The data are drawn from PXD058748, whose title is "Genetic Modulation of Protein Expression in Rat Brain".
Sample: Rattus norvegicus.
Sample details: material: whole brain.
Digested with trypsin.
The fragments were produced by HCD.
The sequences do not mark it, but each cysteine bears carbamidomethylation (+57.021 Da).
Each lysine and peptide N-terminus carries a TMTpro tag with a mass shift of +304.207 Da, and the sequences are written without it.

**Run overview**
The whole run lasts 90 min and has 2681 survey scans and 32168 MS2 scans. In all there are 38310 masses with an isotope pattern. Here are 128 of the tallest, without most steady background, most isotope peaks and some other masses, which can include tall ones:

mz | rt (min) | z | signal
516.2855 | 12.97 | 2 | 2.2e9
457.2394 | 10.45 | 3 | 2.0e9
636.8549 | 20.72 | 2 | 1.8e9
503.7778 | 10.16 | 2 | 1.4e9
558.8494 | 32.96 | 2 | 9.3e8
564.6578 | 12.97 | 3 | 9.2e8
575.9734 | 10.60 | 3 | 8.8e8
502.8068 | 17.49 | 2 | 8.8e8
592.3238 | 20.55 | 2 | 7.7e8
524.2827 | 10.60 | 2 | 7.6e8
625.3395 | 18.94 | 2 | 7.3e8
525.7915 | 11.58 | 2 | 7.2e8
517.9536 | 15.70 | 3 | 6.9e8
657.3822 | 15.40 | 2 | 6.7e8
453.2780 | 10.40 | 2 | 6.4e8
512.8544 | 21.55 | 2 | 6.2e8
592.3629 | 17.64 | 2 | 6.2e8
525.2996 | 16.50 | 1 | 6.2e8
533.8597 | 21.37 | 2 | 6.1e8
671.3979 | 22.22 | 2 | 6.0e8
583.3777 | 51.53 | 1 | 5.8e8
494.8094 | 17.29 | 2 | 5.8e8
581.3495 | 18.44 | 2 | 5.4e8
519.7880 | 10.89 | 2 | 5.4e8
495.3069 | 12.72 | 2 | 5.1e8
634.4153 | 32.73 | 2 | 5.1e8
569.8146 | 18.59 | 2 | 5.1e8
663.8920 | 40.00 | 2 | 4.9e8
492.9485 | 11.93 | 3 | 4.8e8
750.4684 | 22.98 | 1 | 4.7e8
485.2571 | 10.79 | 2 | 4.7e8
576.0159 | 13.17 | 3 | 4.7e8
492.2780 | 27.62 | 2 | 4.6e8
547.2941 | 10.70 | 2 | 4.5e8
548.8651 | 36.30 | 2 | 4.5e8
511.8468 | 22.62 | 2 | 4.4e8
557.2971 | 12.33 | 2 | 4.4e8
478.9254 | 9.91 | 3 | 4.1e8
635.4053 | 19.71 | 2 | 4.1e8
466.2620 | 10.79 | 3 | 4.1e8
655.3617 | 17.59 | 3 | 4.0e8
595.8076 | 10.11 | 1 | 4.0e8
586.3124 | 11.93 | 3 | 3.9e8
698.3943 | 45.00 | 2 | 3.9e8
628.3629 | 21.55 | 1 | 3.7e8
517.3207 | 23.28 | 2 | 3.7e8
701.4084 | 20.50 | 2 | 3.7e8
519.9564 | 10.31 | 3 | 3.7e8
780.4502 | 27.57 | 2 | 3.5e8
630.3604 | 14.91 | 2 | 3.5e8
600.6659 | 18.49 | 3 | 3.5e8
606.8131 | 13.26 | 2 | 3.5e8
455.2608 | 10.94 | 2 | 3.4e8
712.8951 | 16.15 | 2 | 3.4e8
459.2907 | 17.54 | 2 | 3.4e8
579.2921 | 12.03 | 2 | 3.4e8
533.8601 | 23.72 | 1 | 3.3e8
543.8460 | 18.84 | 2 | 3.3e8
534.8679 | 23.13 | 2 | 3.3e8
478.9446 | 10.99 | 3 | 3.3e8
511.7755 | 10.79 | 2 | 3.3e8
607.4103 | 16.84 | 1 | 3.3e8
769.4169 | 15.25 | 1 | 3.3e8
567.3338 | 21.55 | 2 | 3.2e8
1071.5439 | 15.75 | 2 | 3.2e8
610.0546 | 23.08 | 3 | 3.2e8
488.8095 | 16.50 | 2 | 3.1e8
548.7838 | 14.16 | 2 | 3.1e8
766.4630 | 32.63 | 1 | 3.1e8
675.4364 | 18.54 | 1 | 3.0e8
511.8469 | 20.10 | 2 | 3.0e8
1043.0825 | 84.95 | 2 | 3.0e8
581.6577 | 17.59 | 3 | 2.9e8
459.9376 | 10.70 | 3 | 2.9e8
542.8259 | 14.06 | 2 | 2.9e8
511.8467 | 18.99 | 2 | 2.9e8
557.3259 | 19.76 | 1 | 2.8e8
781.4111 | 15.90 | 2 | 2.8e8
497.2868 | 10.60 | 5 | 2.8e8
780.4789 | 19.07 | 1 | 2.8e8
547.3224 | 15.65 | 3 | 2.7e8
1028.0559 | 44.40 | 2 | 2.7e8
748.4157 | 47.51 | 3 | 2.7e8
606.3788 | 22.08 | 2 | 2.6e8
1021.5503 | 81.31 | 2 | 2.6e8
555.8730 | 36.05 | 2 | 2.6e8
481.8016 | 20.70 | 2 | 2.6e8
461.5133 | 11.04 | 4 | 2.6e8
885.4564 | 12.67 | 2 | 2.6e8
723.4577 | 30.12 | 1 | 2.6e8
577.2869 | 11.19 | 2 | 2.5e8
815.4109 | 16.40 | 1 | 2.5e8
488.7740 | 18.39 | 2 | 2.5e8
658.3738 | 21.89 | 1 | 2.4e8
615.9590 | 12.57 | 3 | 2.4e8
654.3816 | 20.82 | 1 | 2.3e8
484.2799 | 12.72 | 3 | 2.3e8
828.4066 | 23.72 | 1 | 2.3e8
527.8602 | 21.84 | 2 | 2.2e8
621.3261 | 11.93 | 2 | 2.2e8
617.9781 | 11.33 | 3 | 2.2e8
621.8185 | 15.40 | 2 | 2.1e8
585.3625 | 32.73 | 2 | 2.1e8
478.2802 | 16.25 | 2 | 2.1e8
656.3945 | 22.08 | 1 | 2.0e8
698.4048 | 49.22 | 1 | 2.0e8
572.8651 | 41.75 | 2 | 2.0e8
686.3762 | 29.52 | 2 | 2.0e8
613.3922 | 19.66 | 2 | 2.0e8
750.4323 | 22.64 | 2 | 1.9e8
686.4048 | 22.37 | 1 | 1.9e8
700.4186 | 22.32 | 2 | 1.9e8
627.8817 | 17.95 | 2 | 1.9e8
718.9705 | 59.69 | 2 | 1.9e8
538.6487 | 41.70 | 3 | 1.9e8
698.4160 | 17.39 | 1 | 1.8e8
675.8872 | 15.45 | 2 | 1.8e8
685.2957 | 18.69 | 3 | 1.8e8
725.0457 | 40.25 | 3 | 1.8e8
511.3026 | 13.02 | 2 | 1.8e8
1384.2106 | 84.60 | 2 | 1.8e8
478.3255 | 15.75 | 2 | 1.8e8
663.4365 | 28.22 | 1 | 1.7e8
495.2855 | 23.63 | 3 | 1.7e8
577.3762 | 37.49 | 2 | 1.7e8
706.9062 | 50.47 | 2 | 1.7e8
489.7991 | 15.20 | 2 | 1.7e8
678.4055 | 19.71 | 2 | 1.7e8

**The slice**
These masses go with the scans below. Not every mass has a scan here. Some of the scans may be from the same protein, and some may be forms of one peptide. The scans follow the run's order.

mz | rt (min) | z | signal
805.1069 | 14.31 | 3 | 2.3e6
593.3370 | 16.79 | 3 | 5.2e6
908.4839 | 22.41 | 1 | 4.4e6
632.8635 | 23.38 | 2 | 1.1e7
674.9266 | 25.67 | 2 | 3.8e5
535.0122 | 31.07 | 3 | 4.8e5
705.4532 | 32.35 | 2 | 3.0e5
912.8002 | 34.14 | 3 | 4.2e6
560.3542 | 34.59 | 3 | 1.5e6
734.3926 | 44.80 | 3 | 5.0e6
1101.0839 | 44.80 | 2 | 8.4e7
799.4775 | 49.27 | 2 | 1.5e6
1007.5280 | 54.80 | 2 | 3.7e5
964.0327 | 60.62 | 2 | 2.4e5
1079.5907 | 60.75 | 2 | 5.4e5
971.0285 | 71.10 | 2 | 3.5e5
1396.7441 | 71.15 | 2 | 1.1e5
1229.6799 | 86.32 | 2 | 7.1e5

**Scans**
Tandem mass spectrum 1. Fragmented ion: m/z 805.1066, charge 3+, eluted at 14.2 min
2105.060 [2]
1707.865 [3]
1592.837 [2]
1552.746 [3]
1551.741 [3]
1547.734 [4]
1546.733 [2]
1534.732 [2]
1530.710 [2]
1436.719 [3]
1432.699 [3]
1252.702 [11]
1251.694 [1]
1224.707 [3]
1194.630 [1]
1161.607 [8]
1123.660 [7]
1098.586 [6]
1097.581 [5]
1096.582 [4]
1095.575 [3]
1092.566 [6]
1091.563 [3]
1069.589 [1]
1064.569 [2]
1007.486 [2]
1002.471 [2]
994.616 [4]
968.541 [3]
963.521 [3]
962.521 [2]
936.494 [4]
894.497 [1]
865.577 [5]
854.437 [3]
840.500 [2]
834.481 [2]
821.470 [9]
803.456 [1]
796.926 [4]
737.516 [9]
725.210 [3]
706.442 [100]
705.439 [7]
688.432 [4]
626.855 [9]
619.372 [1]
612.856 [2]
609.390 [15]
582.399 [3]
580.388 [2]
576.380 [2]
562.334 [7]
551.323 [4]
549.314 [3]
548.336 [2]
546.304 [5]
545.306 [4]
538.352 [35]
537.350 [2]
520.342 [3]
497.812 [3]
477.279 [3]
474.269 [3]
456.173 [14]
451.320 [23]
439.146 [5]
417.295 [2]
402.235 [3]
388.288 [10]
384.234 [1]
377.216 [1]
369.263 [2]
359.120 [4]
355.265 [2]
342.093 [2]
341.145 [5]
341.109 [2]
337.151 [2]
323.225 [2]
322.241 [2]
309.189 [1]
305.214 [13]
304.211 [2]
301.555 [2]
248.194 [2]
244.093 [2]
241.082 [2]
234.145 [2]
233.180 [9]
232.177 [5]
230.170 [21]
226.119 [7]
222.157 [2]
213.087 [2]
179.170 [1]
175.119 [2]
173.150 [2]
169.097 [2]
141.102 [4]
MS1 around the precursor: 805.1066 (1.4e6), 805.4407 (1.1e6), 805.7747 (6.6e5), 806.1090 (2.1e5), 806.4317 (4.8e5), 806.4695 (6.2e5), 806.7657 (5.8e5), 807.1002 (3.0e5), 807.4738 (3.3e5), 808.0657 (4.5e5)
What it could be:
  KQEEEPQDDPASK (prob. 99%)
Matched peaks: {"y4": 706.442, "y2": 538.352, "y1": 451.320, "y3": 609.390, "PQDD internal": 456.173, "whole tag": 305.214, "b5": 1252.702, "b5++": 626.855, "b1": 737.516, "y5": 821.470, "y8": 1161.607, "b4++": 562.334, "b4": 1123.660, "PQ internal": 226.119, "PQD internal": 341.145, "b2": 865.577, "y4-H2O": 688.432, "QDD internal": 359.120, "b3": 994.616, "b8++": 796.926, "y6": 936.494, "PA-CO internal": 141.102, "y5-H2O++": 402.235, "b3++": 497.812, "y2-H2O": 520.342, "a5": 1224.707, "b9++": 854.437, "b9": 1707.865, "PA internal": 169.097, "QD internal": 244.093, "DP internal": 213.087, "b1++": 369.263, "b8": 1592.837, "y5-H2O": 803.456}

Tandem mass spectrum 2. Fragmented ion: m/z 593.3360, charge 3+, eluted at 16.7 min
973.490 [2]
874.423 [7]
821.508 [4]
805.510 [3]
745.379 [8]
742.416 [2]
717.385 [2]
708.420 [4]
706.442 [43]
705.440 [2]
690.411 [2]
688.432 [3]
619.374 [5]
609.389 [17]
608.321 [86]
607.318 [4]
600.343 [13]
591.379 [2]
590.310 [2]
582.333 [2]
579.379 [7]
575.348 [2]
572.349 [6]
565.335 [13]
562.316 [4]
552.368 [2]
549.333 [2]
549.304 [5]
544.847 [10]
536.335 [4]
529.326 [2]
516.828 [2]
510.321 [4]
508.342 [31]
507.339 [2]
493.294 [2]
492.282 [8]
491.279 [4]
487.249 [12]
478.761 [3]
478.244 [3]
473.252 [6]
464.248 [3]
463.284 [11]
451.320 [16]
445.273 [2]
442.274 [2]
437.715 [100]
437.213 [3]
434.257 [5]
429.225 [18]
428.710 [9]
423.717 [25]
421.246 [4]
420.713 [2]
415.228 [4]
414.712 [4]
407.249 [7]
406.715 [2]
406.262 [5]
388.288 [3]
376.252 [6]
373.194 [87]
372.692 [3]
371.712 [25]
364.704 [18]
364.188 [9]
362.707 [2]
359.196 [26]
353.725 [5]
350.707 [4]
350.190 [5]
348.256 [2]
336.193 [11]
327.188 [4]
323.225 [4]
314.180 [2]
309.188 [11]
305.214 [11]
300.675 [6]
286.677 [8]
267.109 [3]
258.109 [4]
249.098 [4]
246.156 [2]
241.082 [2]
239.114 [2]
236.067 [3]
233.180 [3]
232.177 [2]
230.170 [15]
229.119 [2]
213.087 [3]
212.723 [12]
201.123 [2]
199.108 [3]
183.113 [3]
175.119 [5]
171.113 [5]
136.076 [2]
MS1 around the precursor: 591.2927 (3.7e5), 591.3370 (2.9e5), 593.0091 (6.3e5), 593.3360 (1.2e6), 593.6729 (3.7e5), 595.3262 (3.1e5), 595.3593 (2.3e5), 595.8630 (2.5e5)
What it could be:
  TSDHEVVPTGK (prob. 99%)
Matched peaks: {"b5++": 437.715, "b4++": 373.194, "b3": 608.321, "y4": 706.442, "y2": 508.342, "y3": 609.389, "y1": 451.320, "b6++": 487.249, "whole tag": 305.214, "b5-H2O++": 428.710, "b4-H2O++": 364.188, "b4": 745.379, "b5": 874.423, "y4++": 353.725, "PT-CO internal": 171.113, "b1": 406.262, "HE-H2O internal": 249.098, "PT internal": 199.108, "y4-H2O": 688.432, "HE internal": 267.109, "y5": 805.510, "b6-H2O++": 478.244, "EV-CO internal": 201.123, "b6": 973.490, "y3-H2O": 591.379, "a4": 717.385, "b2": 493.294, "EV internal": 229.119, "HE-CO internal": 239.114, "b3-H2O": 590.310}
Likely co-fragmented peptide: ASHQEVLEAGK (3+, m/z 593.01): b2 463.284, y3 579.379, b3 600.343, y4 708.420, y5 821.508

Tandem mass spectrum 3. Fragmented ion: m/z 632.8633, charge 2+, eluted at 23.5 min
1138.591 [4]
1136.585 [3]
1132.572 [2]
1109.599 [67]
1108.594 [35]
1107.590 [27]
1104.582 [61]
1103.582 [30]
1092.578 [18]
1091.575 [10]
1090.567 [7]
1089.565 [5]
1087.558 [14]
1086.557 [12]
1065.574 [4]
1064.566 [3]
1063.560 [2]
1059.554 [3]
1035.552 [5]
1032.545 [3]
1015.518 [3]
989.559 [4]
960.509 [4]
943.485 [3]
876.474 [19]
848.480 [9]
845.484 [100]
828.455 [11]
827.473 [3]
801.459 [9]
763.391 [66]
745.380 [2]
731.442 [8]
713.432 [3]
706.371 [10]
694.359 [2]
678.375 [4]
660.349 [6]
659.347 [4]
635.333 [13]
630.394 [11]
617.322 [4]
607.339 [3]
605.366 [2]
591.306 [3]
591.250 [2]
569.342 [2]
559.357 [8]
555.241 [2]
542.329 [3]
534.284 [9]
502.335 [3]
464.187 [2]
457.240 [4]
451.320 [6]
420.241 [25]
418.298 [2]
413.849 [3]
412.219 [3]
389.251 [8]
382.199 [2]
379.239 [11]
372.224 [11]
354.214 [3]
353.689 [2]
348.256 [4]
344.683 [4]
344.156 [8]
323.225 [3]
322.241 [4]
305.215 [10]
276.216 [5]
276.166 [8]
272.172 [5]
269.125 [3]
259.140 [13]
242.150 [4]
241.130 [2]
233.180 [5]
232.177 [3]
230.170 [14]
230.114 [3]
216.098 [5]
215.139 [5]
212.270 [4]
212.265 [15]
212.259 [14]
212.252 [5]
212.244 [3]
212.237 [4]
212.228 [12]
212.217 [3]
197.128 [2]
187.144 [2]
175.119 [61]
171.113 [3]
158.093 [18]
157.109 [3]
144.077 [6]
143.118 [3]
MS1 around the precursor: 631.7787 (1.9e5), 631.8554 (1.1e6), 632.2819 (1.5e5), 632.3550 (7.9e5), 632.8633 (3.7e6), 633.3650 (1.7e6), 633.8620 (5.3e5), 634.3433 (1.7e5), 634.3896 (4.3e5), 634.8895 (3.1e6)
What it could be:
  DNTAGILTR (prob. 50%)
  DNTAGIITR (prob. 50%)
Leucine and isoleucine cannot be told apart here.
Matched peaks under the best match: {"y8": 845.484, "b5": 763.391, "y1": 175.119, "b1": 420.241, "b6": 876.474, "y1-NH3": 158.093, "y2-NH3": 259.140, "b3": 635.333, "y3-NH3": 372.224, "y8-NH3": 828.455, "y6": 630.394, "whole tag": 305.215, "b4": 706.371, "a6": 848.480, "b2": 534.284, "y5": 559.357, "y7": 731.442, "y3": 389.251, "NTAG internal": 344.156, "y2": 276.166, "LT internal": 215.139, "NT internal": 216.098, "b7": 989.559, "b3-H2O": 617.322, "AGI internal": 242.150, "a4": 678.375, "a3": 607.339, "y4": 502.335, "TAG internal": 230.114, "y8-H2O": 827.473, "y7-H2O": 713.432, "y5-NH3": 542.329, "GI-CO internal": 143.118, "y1-H2O": 157.109, "GI internal": 171.113, "LT-CO internal": 187.144, "LT-H2O internal": 197.128, "b5-H2O": 745.380}

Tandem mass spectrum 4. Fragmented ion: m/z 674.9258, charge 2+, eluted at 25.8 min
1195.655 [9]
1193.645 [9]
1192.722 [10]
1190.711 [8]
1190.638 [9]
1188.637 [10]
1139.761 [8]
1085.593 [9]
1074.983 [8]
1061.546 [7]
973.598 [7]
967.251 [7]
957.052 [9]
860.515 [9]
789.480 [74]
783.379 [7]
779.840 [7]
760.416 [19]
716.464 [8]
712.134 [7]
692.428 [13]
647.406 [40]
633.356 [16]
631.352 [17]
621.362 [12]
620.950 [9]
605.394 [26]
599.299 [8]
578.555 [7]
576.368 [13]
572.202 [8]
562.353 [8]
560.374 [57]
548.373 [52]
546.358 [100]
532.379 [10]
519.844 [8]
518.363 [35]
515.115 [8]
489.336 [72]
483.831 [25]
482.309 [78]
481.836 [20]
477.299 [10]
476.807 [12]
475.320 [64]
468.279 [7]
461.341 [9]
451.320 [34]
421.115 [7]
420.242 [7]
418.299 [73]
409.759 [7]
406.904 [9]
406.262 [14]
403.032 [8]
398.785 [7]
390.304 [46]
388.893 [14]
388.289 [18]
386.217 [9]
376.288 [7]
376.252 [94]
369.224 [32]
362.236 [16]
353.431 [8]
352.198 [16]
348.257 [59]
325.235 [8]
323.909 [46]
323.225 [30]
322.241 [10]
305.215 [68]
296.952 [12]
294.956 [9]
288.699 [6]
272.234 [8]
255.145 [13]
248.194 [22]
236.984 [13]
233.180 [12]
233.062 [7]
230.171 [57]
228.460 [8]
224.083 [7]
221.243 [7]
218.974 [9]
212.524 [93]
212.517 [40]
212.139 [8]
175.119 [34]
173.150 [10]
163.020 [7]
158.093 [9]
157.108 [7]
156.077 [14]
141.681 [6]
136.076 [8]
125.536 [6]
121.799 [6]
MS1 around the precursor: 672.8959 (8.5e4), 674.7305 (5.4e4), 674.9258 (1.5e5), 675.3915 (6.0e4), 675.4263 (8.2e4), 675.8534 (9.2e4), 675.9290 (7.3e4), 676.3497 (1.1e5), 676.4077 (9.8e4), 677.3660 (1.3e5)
What it could be:
  ALAPSGPK (prob. 99%)
Matched peaks: {"b1": 376.252, "y5": 789.480, "b2": 489.336, "whole tag": 305.215, "a1": 348.257, "b3": 560.374, "y2": 548.373, "y1": 451.320, "y3": 605.394, "y4": 692.428, "a3": 532.379, "y6": 860.515, "a2": 461.341, "y7": 973.598}

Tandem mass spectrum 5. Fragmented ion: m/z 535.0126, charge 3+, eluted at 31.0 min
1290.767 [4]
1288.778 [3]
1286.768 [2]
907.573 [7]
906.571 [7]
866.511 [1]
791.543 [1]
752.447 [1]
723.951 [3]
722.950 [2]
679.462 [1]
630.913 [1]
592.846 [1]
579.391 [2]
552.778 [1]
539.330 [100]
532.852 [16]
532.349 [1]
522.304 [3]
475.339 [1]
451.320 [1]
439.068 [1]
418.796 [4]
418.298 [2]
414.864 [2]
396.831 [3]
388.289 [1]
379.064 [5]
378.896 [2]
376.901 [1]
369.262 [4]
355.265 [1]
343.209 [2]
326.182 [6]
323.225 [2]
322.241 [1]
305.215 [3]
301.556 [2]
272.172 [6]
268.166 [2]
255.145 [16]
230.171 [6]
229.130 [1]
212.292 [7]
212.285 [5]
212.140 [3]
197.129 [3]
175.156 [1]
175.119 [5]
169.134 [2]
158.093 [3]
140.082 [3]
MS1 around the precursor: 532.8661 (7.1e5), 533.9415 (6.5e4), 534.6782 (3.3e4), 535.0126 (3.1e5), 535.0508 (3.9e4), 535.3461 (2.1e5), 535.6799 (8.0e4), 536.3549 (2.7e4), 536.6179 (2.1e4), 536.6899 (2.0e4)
What it could be:
  KVIDPVAPR (prob. 99%)
Matched peaks: {"y5": 539.330, "b4++": 532.852, "y2-NH3": 255.145, "y3-NH3": 326.182, "y2": 272.172, "y1": 175.119, "b1++": 369.262, "b2++": 418.796, "y1-NH3": 158.093, "y5-NH3": 522.304, "PV internal": 197.129, "whole tag": 305.215, "PVA internal": 268.166, "PV-CO internal": 169.134, "y3": 343.209, "b6++": 630.913, "y8": 866.511, "b3++": 475.339}

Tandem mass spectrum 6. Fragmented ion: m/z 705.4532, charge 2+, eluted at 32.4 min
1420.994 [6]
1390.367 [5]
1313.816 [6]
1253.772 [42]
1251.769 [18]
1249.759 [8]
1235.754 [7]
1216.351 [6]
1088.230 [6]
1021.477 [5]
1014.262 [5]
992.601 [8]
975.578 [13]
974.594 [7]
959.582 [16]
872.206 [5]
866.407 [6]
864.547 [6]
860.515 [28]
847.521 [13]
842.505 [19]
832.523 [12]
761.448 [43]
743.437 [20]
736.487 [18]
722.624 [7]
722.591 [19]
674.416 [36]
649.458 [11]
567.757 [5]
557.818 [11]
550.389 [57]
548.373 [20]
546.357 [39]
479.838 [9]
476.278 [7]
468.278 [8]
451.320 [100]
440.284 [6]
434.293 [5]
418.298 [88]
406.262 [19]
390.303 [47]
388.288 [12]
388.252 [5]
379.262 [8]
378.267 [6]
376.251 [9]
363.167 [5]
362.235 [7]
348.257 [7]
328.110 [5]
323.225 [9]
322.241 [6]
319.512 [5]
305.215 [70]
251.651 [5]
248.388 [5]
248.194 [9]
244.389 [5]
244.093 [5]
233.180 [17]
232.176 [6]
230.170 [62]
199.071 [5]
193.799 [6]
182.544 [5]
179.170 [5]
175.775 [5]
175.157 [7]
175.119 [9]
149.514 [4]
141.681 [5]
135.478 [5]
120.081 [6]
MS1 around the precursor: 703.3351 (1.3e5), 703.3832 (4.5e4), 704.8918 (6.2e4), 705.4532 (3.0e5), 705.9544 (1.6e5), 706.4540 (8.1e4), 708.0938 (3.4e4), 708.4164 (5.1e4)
What it could be:
  LQQSVVK (prob. 98%)
Matched peaks: {"y1": 451.320, "b1": 418.298, "whole tag": 305.215, "y2": 550.389, "a1": 390.303, "b4": 761.448, "b2": 546.357, "b3": 674.416, "b5": 860.515, "b4-H2O": 743.437, "b5-H2O": 842.505, "y4": 736.487, "b6": 959.582, "y5-NH3": 847.521, "y6-NH3": 975.578, "a5": 832.523, "y3": 649.458, "y6": 992.601, "y6-H2O": 974.594, "y5": 864.547, "y1-NH3": 434.293}

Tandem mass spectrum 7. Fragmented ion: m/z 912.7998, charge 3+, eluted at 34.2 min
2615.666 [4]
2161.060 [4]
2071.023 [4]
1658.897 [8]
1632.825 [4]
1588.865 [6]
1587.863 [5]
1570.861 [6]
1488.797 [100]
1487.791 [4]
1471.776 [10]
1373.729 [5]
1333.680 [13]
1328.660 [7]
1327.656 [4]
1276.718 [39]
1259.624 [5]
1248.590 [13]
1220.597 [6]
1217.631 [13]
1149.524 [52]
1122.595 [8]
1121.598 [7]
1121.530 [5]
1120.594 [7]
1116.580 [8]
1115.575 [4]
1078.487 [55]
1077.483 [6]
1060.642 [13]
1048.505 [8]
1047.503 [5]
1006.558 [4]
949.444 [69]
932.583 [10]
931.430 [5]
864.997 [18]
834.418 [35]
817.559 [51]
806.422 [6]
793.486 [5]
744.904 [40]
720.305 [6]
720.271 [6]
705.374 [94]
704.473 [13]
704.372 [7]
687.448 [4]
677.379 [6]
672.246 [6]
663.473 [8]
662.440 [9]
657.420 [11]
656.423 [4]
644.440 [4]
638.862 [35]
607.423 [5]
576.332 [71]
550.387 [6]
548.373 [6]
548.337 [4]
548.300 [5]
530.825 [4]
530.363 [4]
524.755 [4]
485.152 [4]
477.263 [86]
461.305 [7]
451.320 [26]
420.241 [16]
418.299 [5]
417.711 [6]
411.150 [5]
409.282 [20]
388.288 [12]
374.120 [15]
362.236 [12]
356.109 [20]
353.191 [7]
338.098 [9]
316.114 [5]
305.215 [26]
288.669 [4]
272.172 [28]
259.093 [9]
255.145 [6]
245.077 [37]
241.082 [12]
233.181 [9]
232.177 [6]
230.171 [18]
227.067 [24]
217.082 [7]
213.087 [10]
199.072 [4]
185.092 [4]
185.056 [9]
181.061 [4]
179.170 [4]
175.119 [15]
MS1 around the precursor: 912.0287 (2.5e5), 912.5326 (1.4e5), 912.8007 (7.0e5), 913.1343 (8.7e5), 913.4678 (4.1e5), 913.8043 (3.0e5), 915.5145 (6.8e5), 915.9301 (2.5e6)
What it could be:
  GDVEEDEAVPDSEQDIKPR (prob. 99%)
Matched peaks: {"y10": 1488.797, "b4": 705.374, "b2": 477.263, "b3": 576.332, "b6": 949.444, "b7": 1078.487, "b8": 1149.524, "y4": 817.559, "y10++": 744.904, "y8": 1276.718, "ED internal": 245.077, "y8++": 638.862, "b5": 834.418, "y2": 272.172, "whole tag": 305.215, "ED-H2O internal": 227.067, "EED-H2O internal": 356.109, "y4++": 409.282, "EED internal": 374.120, "y1": 175.119, "y3": 704.473, "b9": 1248.590, "y6": 1060.642, "EE-H2O internal": 241.082, "b1": 362.236, "y5": 932.583, "y10-NH3": 1471.776, "PD internal": 213.087, "EE internal": 259.093, "y12": 1658.897, "SE internal": 217.082, "a5": 806.422, "PDSEQD internal": 672.246, "y11 isotope": 1588.865, "a4": 677.379, "a9": 1220.597, "y2-NH3": 255.145, "y11": 1587.863, "b6-H2O": 931.430, "DEA internal": 316.114, "a8": 1121.530, "y9-H2O": 1373.729, "y6++": 530.825, "a3": 548.337, "PD-CO internal": 185.092, "SE-H2O internal": 199.072, "y3-NH3": 687.448, "KP internal": 530.363, "y16": 2161.060}

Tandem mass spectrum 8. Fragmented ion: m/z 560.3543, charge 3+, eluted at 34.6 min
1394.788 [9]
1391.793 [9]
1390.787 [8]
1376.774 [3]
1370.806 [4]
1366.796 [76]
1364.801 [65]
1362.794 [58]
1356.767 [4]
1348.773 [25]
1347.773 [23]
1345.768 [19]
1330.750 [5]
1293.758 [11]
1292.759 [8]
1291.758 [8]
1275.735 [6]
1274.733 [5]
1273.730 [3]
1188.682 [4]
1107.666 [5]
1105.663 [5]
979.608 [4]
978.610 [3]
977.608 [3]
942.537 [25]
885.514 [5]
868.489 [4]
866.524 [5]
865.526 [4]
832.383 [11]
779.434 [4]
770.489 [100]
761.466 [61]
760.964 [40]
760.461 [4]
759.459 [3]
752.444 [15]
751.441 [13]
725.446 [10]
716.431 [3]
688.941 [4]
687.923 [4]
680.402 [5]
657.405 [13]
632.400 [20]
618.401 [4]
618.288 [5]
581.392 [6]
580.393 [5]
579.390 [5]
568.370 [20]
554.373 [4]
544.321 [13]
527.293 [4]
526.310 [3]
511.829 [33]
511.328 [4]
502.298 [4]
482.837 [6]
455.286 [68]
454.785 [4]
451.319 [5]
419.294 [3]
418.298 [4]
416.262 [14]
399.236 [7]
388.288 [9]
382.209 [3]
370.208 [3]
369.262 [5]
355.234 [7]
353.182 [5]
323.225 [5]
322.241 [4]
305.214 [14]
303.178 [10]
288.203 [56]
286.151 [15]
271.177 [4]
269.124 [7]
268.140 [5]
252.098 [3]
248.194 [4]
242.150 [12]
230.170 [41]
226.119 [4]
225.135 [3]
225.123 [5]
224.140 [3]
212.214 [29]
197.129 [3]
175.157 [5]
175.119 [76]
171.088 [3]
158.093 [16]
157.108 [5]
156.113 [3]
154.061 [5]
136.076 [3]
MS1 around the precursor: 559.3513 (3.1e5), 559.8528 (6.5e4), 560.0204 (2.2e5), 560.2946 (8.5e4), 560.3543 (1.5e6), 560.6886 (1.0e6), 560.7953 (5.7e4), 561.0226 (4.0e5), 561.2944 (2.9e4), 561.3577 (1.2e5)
What it could be:
  KGDIIQLQR (prob. 99%)
Matched peaks: {"y6": 770.489, "y1": 175.119, "b3++": 455.286, "b4++": 511.829, "y8": 942.537, "b5++": 568.370, "b6++": 632.400, "y1-NH3": 158.093, "y2-NH3": 286.151, "whole tag": 305.214, "y3": 416.262, "y4": 544.321, "y5": 657.405, "y2": 303.178, "IIQ internal": 355.234, "y3-NH3": 399.236, "y1-H2O": 157.108, "y7": 885.514, "b1++": 369.262, "y4-NH3": 527.293, "y7-NH3": 868.489, "b7++": 688.941, "y4-H2O": 526.310, "QLQ internal": 370.208}

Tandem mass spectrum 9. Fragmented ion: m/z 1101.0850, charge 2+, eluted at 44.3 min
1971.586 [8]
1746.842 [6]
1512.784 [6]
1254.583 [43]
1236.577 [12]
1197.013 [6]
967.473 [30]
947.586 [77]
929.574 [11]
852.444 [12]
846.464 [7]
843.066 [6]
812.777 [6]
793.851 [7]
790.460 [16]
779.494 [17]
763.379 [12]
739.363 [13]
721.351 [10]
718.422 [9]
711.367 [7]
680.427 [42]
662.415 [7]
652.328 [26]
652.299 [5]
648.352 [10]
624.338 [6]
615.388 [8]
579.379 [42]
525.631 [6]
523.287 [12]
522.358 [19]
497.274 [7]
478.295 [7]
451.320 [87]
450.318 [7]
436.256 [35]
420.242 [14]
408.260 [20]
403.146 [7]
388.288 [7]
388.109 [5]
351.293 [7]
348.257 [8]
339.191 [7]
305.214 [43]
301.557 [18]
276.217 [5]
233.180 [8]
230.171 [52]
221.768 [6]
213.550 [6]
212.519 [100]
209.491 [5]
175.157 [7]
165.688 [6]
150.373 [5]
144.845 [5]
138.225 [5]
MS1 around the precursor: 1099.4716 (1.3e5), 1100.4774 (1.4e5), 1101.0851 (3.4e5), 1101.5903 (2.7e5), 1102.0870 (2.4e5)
What it could be:
  MSESLDTADPAVTGAK (prob. 99%)
Matched peaks: {"y1": 451.320, "y7": 947.586, "b9": 1254.583, "whole tag": 305.214, "y4": 680.427, "y3": 579.379, "b1": 436.256, "b6": 967.473, "b3": 652.328, "a1": 408.260, "y2": 522.358, "y5": 779.494, "b4": 739.363, "b9-H2O": 1236.577, "b5": 852.444, "b2": 523.287, "y7-H2O": 929.574, "b4-H2O": 721.351, "y4-H2O": 662.415, "PAVTGA internal": 497.274, "a4": 711.367, "DTAD internal": 403.146, "a3": 624.338}

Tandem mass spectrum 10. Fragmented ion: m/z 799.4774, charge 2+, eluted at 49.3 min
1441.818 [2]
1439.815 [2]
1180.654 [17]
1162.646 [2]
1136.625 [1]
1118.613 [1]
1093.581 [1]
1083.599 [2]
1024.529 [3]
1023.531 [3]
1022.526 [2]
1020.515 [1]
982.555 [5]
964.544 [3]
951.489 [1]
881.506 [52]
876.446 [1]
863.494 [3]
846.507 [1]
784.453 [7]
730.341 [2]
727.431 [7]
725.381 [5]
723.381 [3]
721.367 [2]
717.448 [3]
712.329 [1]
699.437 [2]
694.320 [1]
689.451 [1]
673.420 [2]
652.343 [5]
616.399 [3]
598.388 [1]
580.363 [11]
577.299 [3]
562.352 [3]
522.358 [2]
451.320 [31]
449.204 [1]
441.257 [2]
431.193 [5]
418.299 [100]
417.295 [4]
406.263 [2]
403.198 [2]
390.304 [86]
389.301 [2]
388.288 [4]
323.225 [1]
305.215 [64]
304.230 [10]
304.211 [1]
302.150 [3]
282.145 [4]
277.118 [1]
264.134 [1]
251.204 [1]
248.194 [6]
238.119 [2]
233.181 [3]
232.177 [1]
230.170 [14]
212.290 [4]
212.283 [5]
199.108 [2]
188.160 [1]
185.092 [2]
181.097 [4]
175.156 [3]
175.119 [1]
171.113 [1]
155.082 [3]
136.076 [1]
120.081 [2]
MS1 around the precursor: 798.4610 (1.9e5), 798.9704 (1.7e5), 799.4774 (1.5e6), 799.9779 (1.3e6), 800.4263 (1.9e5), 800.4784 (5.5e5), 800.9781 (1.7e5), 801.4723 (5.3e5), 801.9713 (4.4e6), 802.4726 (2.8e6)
What it could be:
  IPTTPGFEK (prob. 99%)
Matched peaks: {"b1": 418.299, "a1": 390.304, "whole tag": 305.215, "y5": 881.506, "y1": 451.320, "y8": 1180.654, "y2": 580.363, "y3": 727.431, "y4": 784.453, "PGFE internal": 431.193, "y6": 982.555, "PT-H2O internal": 181.097, "b3": 616.399, "b4": 717.448, "PG internal": 155.082, "y2-H2O": 562.352, "y5-H2O": 863.494, "PGF internal": 302.150, "y6-H2O": 964.544, "y8-H2O": 1162.646, "Imm-F": 120.081, "b4-H2O": 699.437, "y5++": 441.257, "y7": 1083.599, "TPGF internal": 403.198, "PT internal": 199.108, "b3-H2O": 598.388, "FE internal": 277.118, "a4": 689.451, "PT-CO internal": 171.113}

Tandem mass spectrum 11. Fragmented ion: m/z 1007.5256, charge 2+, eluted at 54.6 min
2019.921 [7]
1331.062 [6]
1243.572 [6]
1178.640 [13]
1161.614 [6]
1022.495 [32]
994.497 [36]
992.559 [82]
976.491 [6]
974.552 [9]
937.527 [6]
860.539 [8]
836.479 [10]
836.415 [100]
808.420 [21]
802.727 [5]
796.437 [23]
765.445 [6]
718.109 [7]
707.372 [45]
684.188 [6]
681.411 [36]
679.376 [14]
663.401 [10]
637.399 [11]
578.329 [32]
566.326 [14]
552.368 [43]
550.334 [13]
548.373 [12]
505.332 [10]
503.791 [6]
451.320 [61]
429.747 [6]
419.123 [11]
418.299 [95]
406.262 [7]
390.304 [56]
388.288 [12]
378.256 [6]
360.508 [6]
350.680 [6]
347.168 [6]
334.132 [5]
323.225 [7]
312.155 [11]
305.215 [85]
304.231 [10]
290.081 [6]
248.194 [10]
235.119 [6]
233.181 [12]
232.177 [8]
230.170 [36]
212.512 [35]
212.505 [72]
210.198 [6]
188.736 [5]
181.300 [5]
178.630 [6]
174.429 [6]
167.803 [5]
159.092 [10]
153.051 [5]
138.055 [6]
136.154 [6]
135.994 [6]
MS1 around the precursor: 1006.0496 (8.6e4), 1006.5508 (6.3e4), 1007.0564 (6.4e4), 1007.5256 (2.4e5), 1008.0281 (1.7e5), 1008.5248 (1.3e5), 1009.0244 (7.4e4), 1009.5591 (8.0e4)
What it could be:
  LCEEWPVDETK (prob. 99%)
Matched peaks: {"b4": 836.415, "b1": 418.299, "whole tag": 305.215, "y6": 992.559, "y1": 451.320, "a1": 390.304, "b3": 707.372, "y2": 552.368, "a5": 994.497, "y3": 681.411, "b5": 1022.495, "b2": 578.329, "y4": 796.437, "a4": 808.420, "a3": 679.376, "y7": 1178.640, "a2": 550.334, "CEE internal": 419.123, "PVD internal": 312.155, "Imm-W": 159.092, "y3-H2O": 663.401, "y6-H2O": 974.552, "y7-NH3": 1161.614, "CE internal": 290.081}

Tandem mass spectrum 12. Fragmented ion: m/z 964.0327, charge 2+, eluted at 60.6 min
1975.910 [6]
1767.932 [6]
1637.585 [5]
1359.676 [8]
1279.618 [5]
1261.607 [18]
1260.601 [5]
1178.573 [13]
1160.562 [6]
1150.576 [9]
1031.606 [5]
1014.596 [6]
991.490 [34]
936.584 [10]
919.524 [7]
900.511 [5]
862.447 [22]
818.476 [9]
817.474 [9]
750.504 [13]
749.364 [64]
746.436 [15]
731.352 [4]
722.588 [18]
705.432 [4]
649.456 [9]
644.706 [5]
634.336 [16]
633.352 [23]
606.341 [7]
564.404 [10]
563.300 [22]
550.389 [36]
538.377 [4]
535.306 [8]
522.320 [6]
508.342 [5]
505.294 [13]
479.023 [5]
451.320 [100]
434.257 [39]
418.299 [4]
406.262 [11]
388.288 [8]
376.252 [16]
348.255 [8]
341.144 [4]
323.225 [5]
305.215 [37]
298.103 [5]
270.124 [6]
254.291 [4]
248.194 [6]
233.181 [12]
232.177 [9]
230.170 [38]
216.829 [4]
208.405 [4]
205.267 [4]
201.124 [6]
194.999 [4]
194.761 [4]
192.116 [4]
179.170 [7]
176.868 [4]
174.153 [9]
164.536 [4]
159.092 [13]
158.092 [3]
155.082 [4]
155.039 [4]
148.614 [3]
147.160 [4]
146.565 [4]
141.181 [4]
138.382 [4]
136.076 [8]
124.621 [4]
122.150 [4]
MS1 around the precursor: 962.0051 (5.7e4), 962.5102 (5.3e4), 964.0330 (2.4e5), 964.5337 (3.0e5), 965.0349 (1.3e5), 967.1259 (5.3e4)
What it could be:
  EEADLEWTVVK (prob. 90%)
Matched peaks: {"y1": 451.320, "b4": 749.364, "b1": 434.257, "whole tag": 305.215, "y2": 550.389, "b6": 991.490, "b2": 563.300, "b5": 862.447, "b3": 634.336, "Imm-W": 159.092, "y4": 750.504, "a1": 406.262, "y5": 936.584, "y3": 649.456, "a2": 535.306, "b9-H2O": 1359.676, "a3": 606.341, "TV internal": 201.124, "b8-H2O": 1260.601, "b4-H2O": 731.352}

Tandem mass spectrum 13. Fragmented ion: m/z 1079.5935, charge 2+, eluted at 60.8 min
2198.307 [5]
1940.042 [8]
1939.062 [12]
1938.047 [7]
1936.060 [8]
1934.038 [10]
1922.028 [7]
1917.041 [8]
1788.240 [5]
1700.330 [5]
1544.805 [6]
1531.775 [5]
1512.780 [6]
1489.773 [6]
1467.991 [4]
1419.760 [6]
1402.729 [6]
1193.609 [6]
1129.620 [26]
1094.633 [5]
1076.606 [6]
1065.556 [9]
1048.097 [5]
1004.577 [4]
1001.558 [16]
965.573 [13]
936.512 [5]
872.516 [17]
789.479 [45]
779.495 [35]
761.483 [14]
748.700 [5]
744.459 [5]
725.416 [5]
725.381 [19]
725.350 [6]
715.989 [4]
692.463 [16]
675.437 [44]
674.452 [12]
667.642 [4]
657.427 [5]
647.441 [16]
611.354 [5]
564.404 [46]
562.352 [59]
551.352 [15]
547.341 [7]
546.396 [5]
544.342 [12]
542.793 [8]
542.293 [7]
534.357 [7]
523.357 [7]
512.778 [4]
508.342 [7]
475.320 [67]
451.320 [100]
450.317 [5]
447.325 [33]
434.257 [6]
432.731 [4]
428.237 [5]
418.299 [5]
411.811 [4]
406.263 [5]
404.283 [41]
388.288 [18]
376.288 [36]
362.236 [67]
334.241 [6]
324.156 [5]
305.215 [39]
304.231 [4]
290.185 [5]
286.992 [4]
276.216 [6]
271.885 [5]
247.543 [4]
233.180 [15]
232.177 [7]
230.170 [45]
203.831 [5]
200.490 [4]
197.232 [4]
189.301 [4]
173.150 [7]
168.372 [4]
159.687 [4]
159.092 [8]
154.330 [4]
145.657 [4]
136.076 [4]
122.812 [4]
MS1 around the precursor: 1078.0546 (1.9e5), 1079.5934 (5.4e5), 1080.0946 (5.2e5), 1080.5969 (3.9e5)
What it could be:
  GISLNM(ox)EQWSQLK (prob. 99%)
Matched peaks: {"y1": 451.320, "b1": 362.236, "b2": 475.320, "b3": 562.352, "y2": 564.404, "b5": 789.479, "b4": 675.437, "whole tag": 305.215, "y4": 779.495, "a2": 447.325, "b8-CH4SO": 1129.620, "b6-CH4SO": 872.516, "y3": 692.463, "a4": 647.441, "b7-CH4SO": 1001.558, "y4-H2O": 761.483, "y5": 965.573, "b3-H2O": 544.342, "y3-H2O": 674.452, "b7": 1065.556, "Imm-W": 159.092, "a3": 534.357, "b10-CH4SO": 1402.729, "y9-CH4SO": 1419.760, "y6-NH3": 1076.606, "b8": 1193.609, "a1": 334.241, "b4-H2O": 657.427, "y2-H2O": 546.396, "b6": 936.512}

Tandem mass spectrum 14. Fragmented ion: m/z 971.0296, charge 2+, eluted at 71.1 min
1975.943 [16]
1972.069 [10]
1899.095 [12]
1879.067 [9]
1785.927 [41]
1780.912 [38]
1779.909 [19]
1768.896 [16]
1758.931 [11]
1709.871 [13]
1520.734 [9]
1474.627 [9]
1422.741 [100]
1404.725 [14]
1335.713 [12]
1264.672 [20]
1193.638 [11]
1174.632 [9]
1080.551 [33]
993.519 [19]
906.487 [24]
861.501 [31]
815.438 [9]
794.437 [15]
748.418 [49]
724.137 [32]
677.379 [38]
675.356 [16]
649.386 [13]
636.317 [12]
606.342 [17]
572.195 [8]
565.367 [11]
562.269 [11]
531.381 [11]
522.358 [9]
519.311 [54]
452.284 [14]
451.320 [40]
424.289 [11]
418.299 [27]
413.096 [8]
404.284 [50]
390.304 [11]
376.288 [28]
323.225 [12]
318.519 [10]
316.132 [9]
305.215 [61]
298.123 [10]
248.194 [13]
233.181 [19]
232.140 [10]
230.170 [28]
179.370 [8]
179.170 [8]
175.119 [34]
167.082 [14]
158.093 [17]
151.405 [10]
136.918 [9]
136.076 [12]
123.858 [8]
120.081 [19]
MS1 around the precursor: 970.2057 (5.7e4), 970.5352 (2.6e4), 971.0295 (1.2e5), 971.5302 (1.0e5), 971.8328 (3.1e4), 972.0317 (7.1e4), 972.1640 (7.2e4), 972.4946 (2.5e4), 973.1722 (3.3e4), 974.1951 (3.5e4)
What it could be:
  VDSAALSSPSMFVLGR (prob. 99%)
Matched peaks: {"y14": 1422.741, "whole tag": 305.215, "b2": 519.311, "b1": 404.284, "b5": 748.418, "b4": 677.379, "y1": 175.119, "y10": 1080.551, "b6": 861.501, "a1": 376.288, "y8": 906.487, "y12": 1264.672, "y9": 993.519, "Imm-F": 120.081, "y1-NH3": 158.093, "b3": 606.342, "PSMFVL internal": 675.356, "y14-H2O": 1404.725, "a4": 649.386, "y13": 1335.713, "PSMFV internal": 562.269, "y11": 1193.638, "PSM-H2O internal": 298.123, "y2": 232.140, "PSM internal": 316.132, "y15-NH3": 1520.734}

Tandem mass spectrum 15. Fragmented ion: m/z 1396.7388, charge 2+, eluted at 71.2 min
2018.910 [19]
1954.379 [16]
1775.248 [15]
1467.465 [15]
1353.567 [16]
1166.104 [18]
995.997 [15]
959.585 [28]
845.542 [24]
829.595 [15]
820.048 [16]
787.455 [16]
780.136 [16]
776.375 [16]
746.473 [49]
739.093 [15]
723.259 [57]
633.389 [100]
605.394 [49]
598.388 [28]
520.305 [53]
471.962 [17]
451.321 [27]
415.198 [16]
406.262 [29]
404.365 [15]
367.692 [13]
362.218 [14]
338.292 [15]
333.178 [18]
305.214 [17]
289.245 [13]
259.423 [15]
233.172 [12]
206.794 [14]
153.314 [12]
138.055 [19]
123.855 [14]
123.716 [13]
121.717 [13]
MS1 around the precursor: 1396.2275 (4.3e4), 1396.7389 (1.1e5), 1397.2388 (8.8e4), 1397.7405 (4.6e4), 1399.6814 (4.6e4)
What it could be:
  TNLIVNYLPQNM(ox)TQDEFK (prob. 90%)
Matched peaks: {"b3": 633.389, "b2": 520.305, "a3": 605.394, "b4": 746.473, "b1": 406.262, "y2": 598.388, "b6": 959.585, "y1": 451.321, "b5": 845.542, "whole tag": 305.214}

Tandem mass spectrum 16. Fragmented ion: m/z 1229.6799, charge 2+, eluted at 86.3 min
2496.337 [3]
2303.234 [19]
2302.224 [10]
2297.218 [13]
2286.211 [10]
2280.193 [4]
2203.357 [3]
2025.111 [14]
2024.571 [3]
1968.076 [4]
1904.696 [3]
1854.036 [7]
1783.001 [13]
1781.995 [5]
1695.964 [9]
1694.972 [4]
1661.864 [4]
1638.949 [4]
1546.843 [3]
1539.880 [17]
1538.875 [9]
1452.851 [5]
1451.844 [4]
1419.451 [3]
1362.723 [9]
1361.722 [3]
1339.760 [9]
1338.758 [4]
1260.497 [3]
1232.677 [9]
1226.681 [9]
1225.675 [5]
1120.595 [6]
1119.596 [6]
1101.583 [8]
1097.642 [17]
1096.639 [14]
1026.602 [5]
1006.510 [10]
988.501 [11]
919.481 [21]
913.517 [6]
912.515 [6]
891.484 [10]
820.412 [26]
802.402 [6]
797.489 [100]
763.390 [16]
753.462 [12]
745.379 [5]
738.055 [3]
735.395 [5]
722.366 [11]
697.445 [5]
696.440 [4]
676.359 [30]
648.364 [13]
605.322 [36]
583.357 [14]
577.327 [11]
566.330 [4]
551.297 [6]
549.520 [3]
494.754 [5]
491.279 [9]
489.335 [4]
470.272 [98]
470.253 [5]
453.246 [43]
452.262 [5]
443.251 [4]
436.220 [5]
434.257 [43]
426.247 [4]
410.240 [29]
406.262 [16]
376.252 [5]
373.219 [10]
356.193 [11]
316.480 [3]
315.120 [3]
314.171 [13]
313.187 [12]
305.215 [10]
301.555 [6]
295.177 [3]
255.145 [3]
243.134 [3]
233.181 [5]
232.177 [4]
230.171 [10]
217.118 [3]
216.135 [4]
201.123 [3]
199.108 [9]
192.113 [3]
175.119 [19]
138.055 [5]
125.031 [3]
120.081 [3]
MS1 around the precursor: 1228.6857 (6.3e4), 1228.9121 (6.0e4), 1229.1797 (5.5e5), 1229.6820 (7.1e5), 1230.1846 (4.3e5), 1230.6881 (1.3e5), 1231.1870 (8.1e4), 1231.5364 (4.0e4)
What it could be:
  EGNASGVSLLEALDTILPPTR picked at isotope +1 (prob. 90%)
Matched peaks: {"y7": 797.489, "y4": 470.272, "y4-NH3": 453.246, "b1": 434.257, "b3": 605.322, "b4": 676.359, "b6": 820.412, "b7": 919.481, "y1": 175.119, "y10 isotope": 1097.642, "y14 isotope": 1539.880, "a1": 406.262, "b5": 763.390, "y10": 1096.639, "y5": 583.357, "y17 isotope": 1783.001, "LEA internal": 314.171, "a4": 648.364, "y3-NH3": 356.193, "b8-H2O": 988.501, "a3": 577.327, "b8": 1006.510, "a7": 891.484, "y3": 373.219, "whole tag": 305.215, "y14": 1538.875, "y16 isotope": 1695.964, "b11 isotope": 1362.723, "PT internal": 199.108, "y11 isotope": 1226.681, "b10": 1232.677, "y12 isotope": 1339.760, "b2": 491.279, "b9-H2O": 1101.583, "y8 isotope": 913.517, "b9 isotope": 1120.595, "b9": 1119.596, "y8": 912.515, "b6-H2O": 802.402, "y13 isotope": 1452.851, "b5-H2O": 745.379, "y6 isotope": 697.445, "a5": 735.395, "y4-H2O": 452.262, "y11": 1225.675, "y17": 1781.995, "y6": 696.440, "y16": 1694.972, "y13": 1451.844, "y12": 1338.758, "y5-NH3": 566.330, "SLLE internal": 443.251, "SL internal": 201.123, "b11": 1361.722, "LE internal": 243.134}

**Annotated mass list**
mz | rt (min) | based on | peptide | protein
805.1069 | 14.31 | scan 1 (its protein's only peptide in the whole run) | KQEEEPQDDPASK | Ddx21 (rests on one peptide)
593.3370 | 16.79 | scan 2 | TSDHEVVPTGK | Pik3r4
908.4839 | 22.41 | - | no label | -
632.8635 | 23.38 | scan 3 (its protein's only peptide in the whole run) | DNTAGILTR (I or L uncertain) | Cdh6 (rests on one peptide)
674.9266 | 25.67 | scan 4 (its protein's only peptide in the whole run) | ALAPSGPK | Pepd (rests on one peptide)
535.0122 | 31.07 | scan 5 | KVIDPVAPR | Eprs1
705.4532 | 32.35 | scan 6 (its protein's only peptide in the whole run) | LQQSVVK | Pdcl3 (rests on one peptide)
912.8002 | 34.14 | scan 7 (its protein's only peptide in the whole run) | GDVEEDEAVPDSEQDIKPR | Tnpo2 (rests on one peptide)
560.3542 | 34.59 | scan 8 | KGDIIQLQR | Eprs1
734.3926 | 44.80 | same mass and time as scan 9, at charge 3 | MSESLDTADPAVTGAK | Rab3a
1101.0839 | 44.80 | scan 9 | MSESLDTADPAVTGAK | Rab3a
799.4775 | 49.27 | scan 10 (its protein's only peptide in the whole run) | IPTTPGFEK | Fn3krp (rests on one peptide)
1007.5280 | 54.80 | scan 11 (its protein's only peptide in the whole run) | LCEEWPVDETK | Uqcc2 (rests on one peptide)
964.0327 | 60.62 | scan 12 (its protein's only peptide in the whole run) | EEADLEWTVVK | Irak1 (rests on one peptide)
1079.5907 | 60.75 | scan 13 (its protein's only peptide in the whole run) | GISLNM(ox)EQWSQLK | Sub1 (rests on one peptide)
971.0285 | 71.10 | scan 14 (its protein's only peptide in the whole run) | VDSAALSSPSMFVLGR | Nup153 (rests on one peptide)
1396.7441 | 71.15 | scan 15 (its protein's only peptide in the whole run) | TNLIVNYLPQNM(ox)TQDEFK | Elavl3 (rests on one peptide)
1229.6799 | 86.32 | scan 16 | EGNASGVSLLEALDTILPPTR picked at isotope +1 | -

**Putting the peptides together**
- Scans 5 and 8: 2 peptides of Bifunctional glutamate/proline--tRNA ligase (Eprs1, A0A8I6GJ92). These scans cover residues 505-513 and 673-681 of its 1519 residues.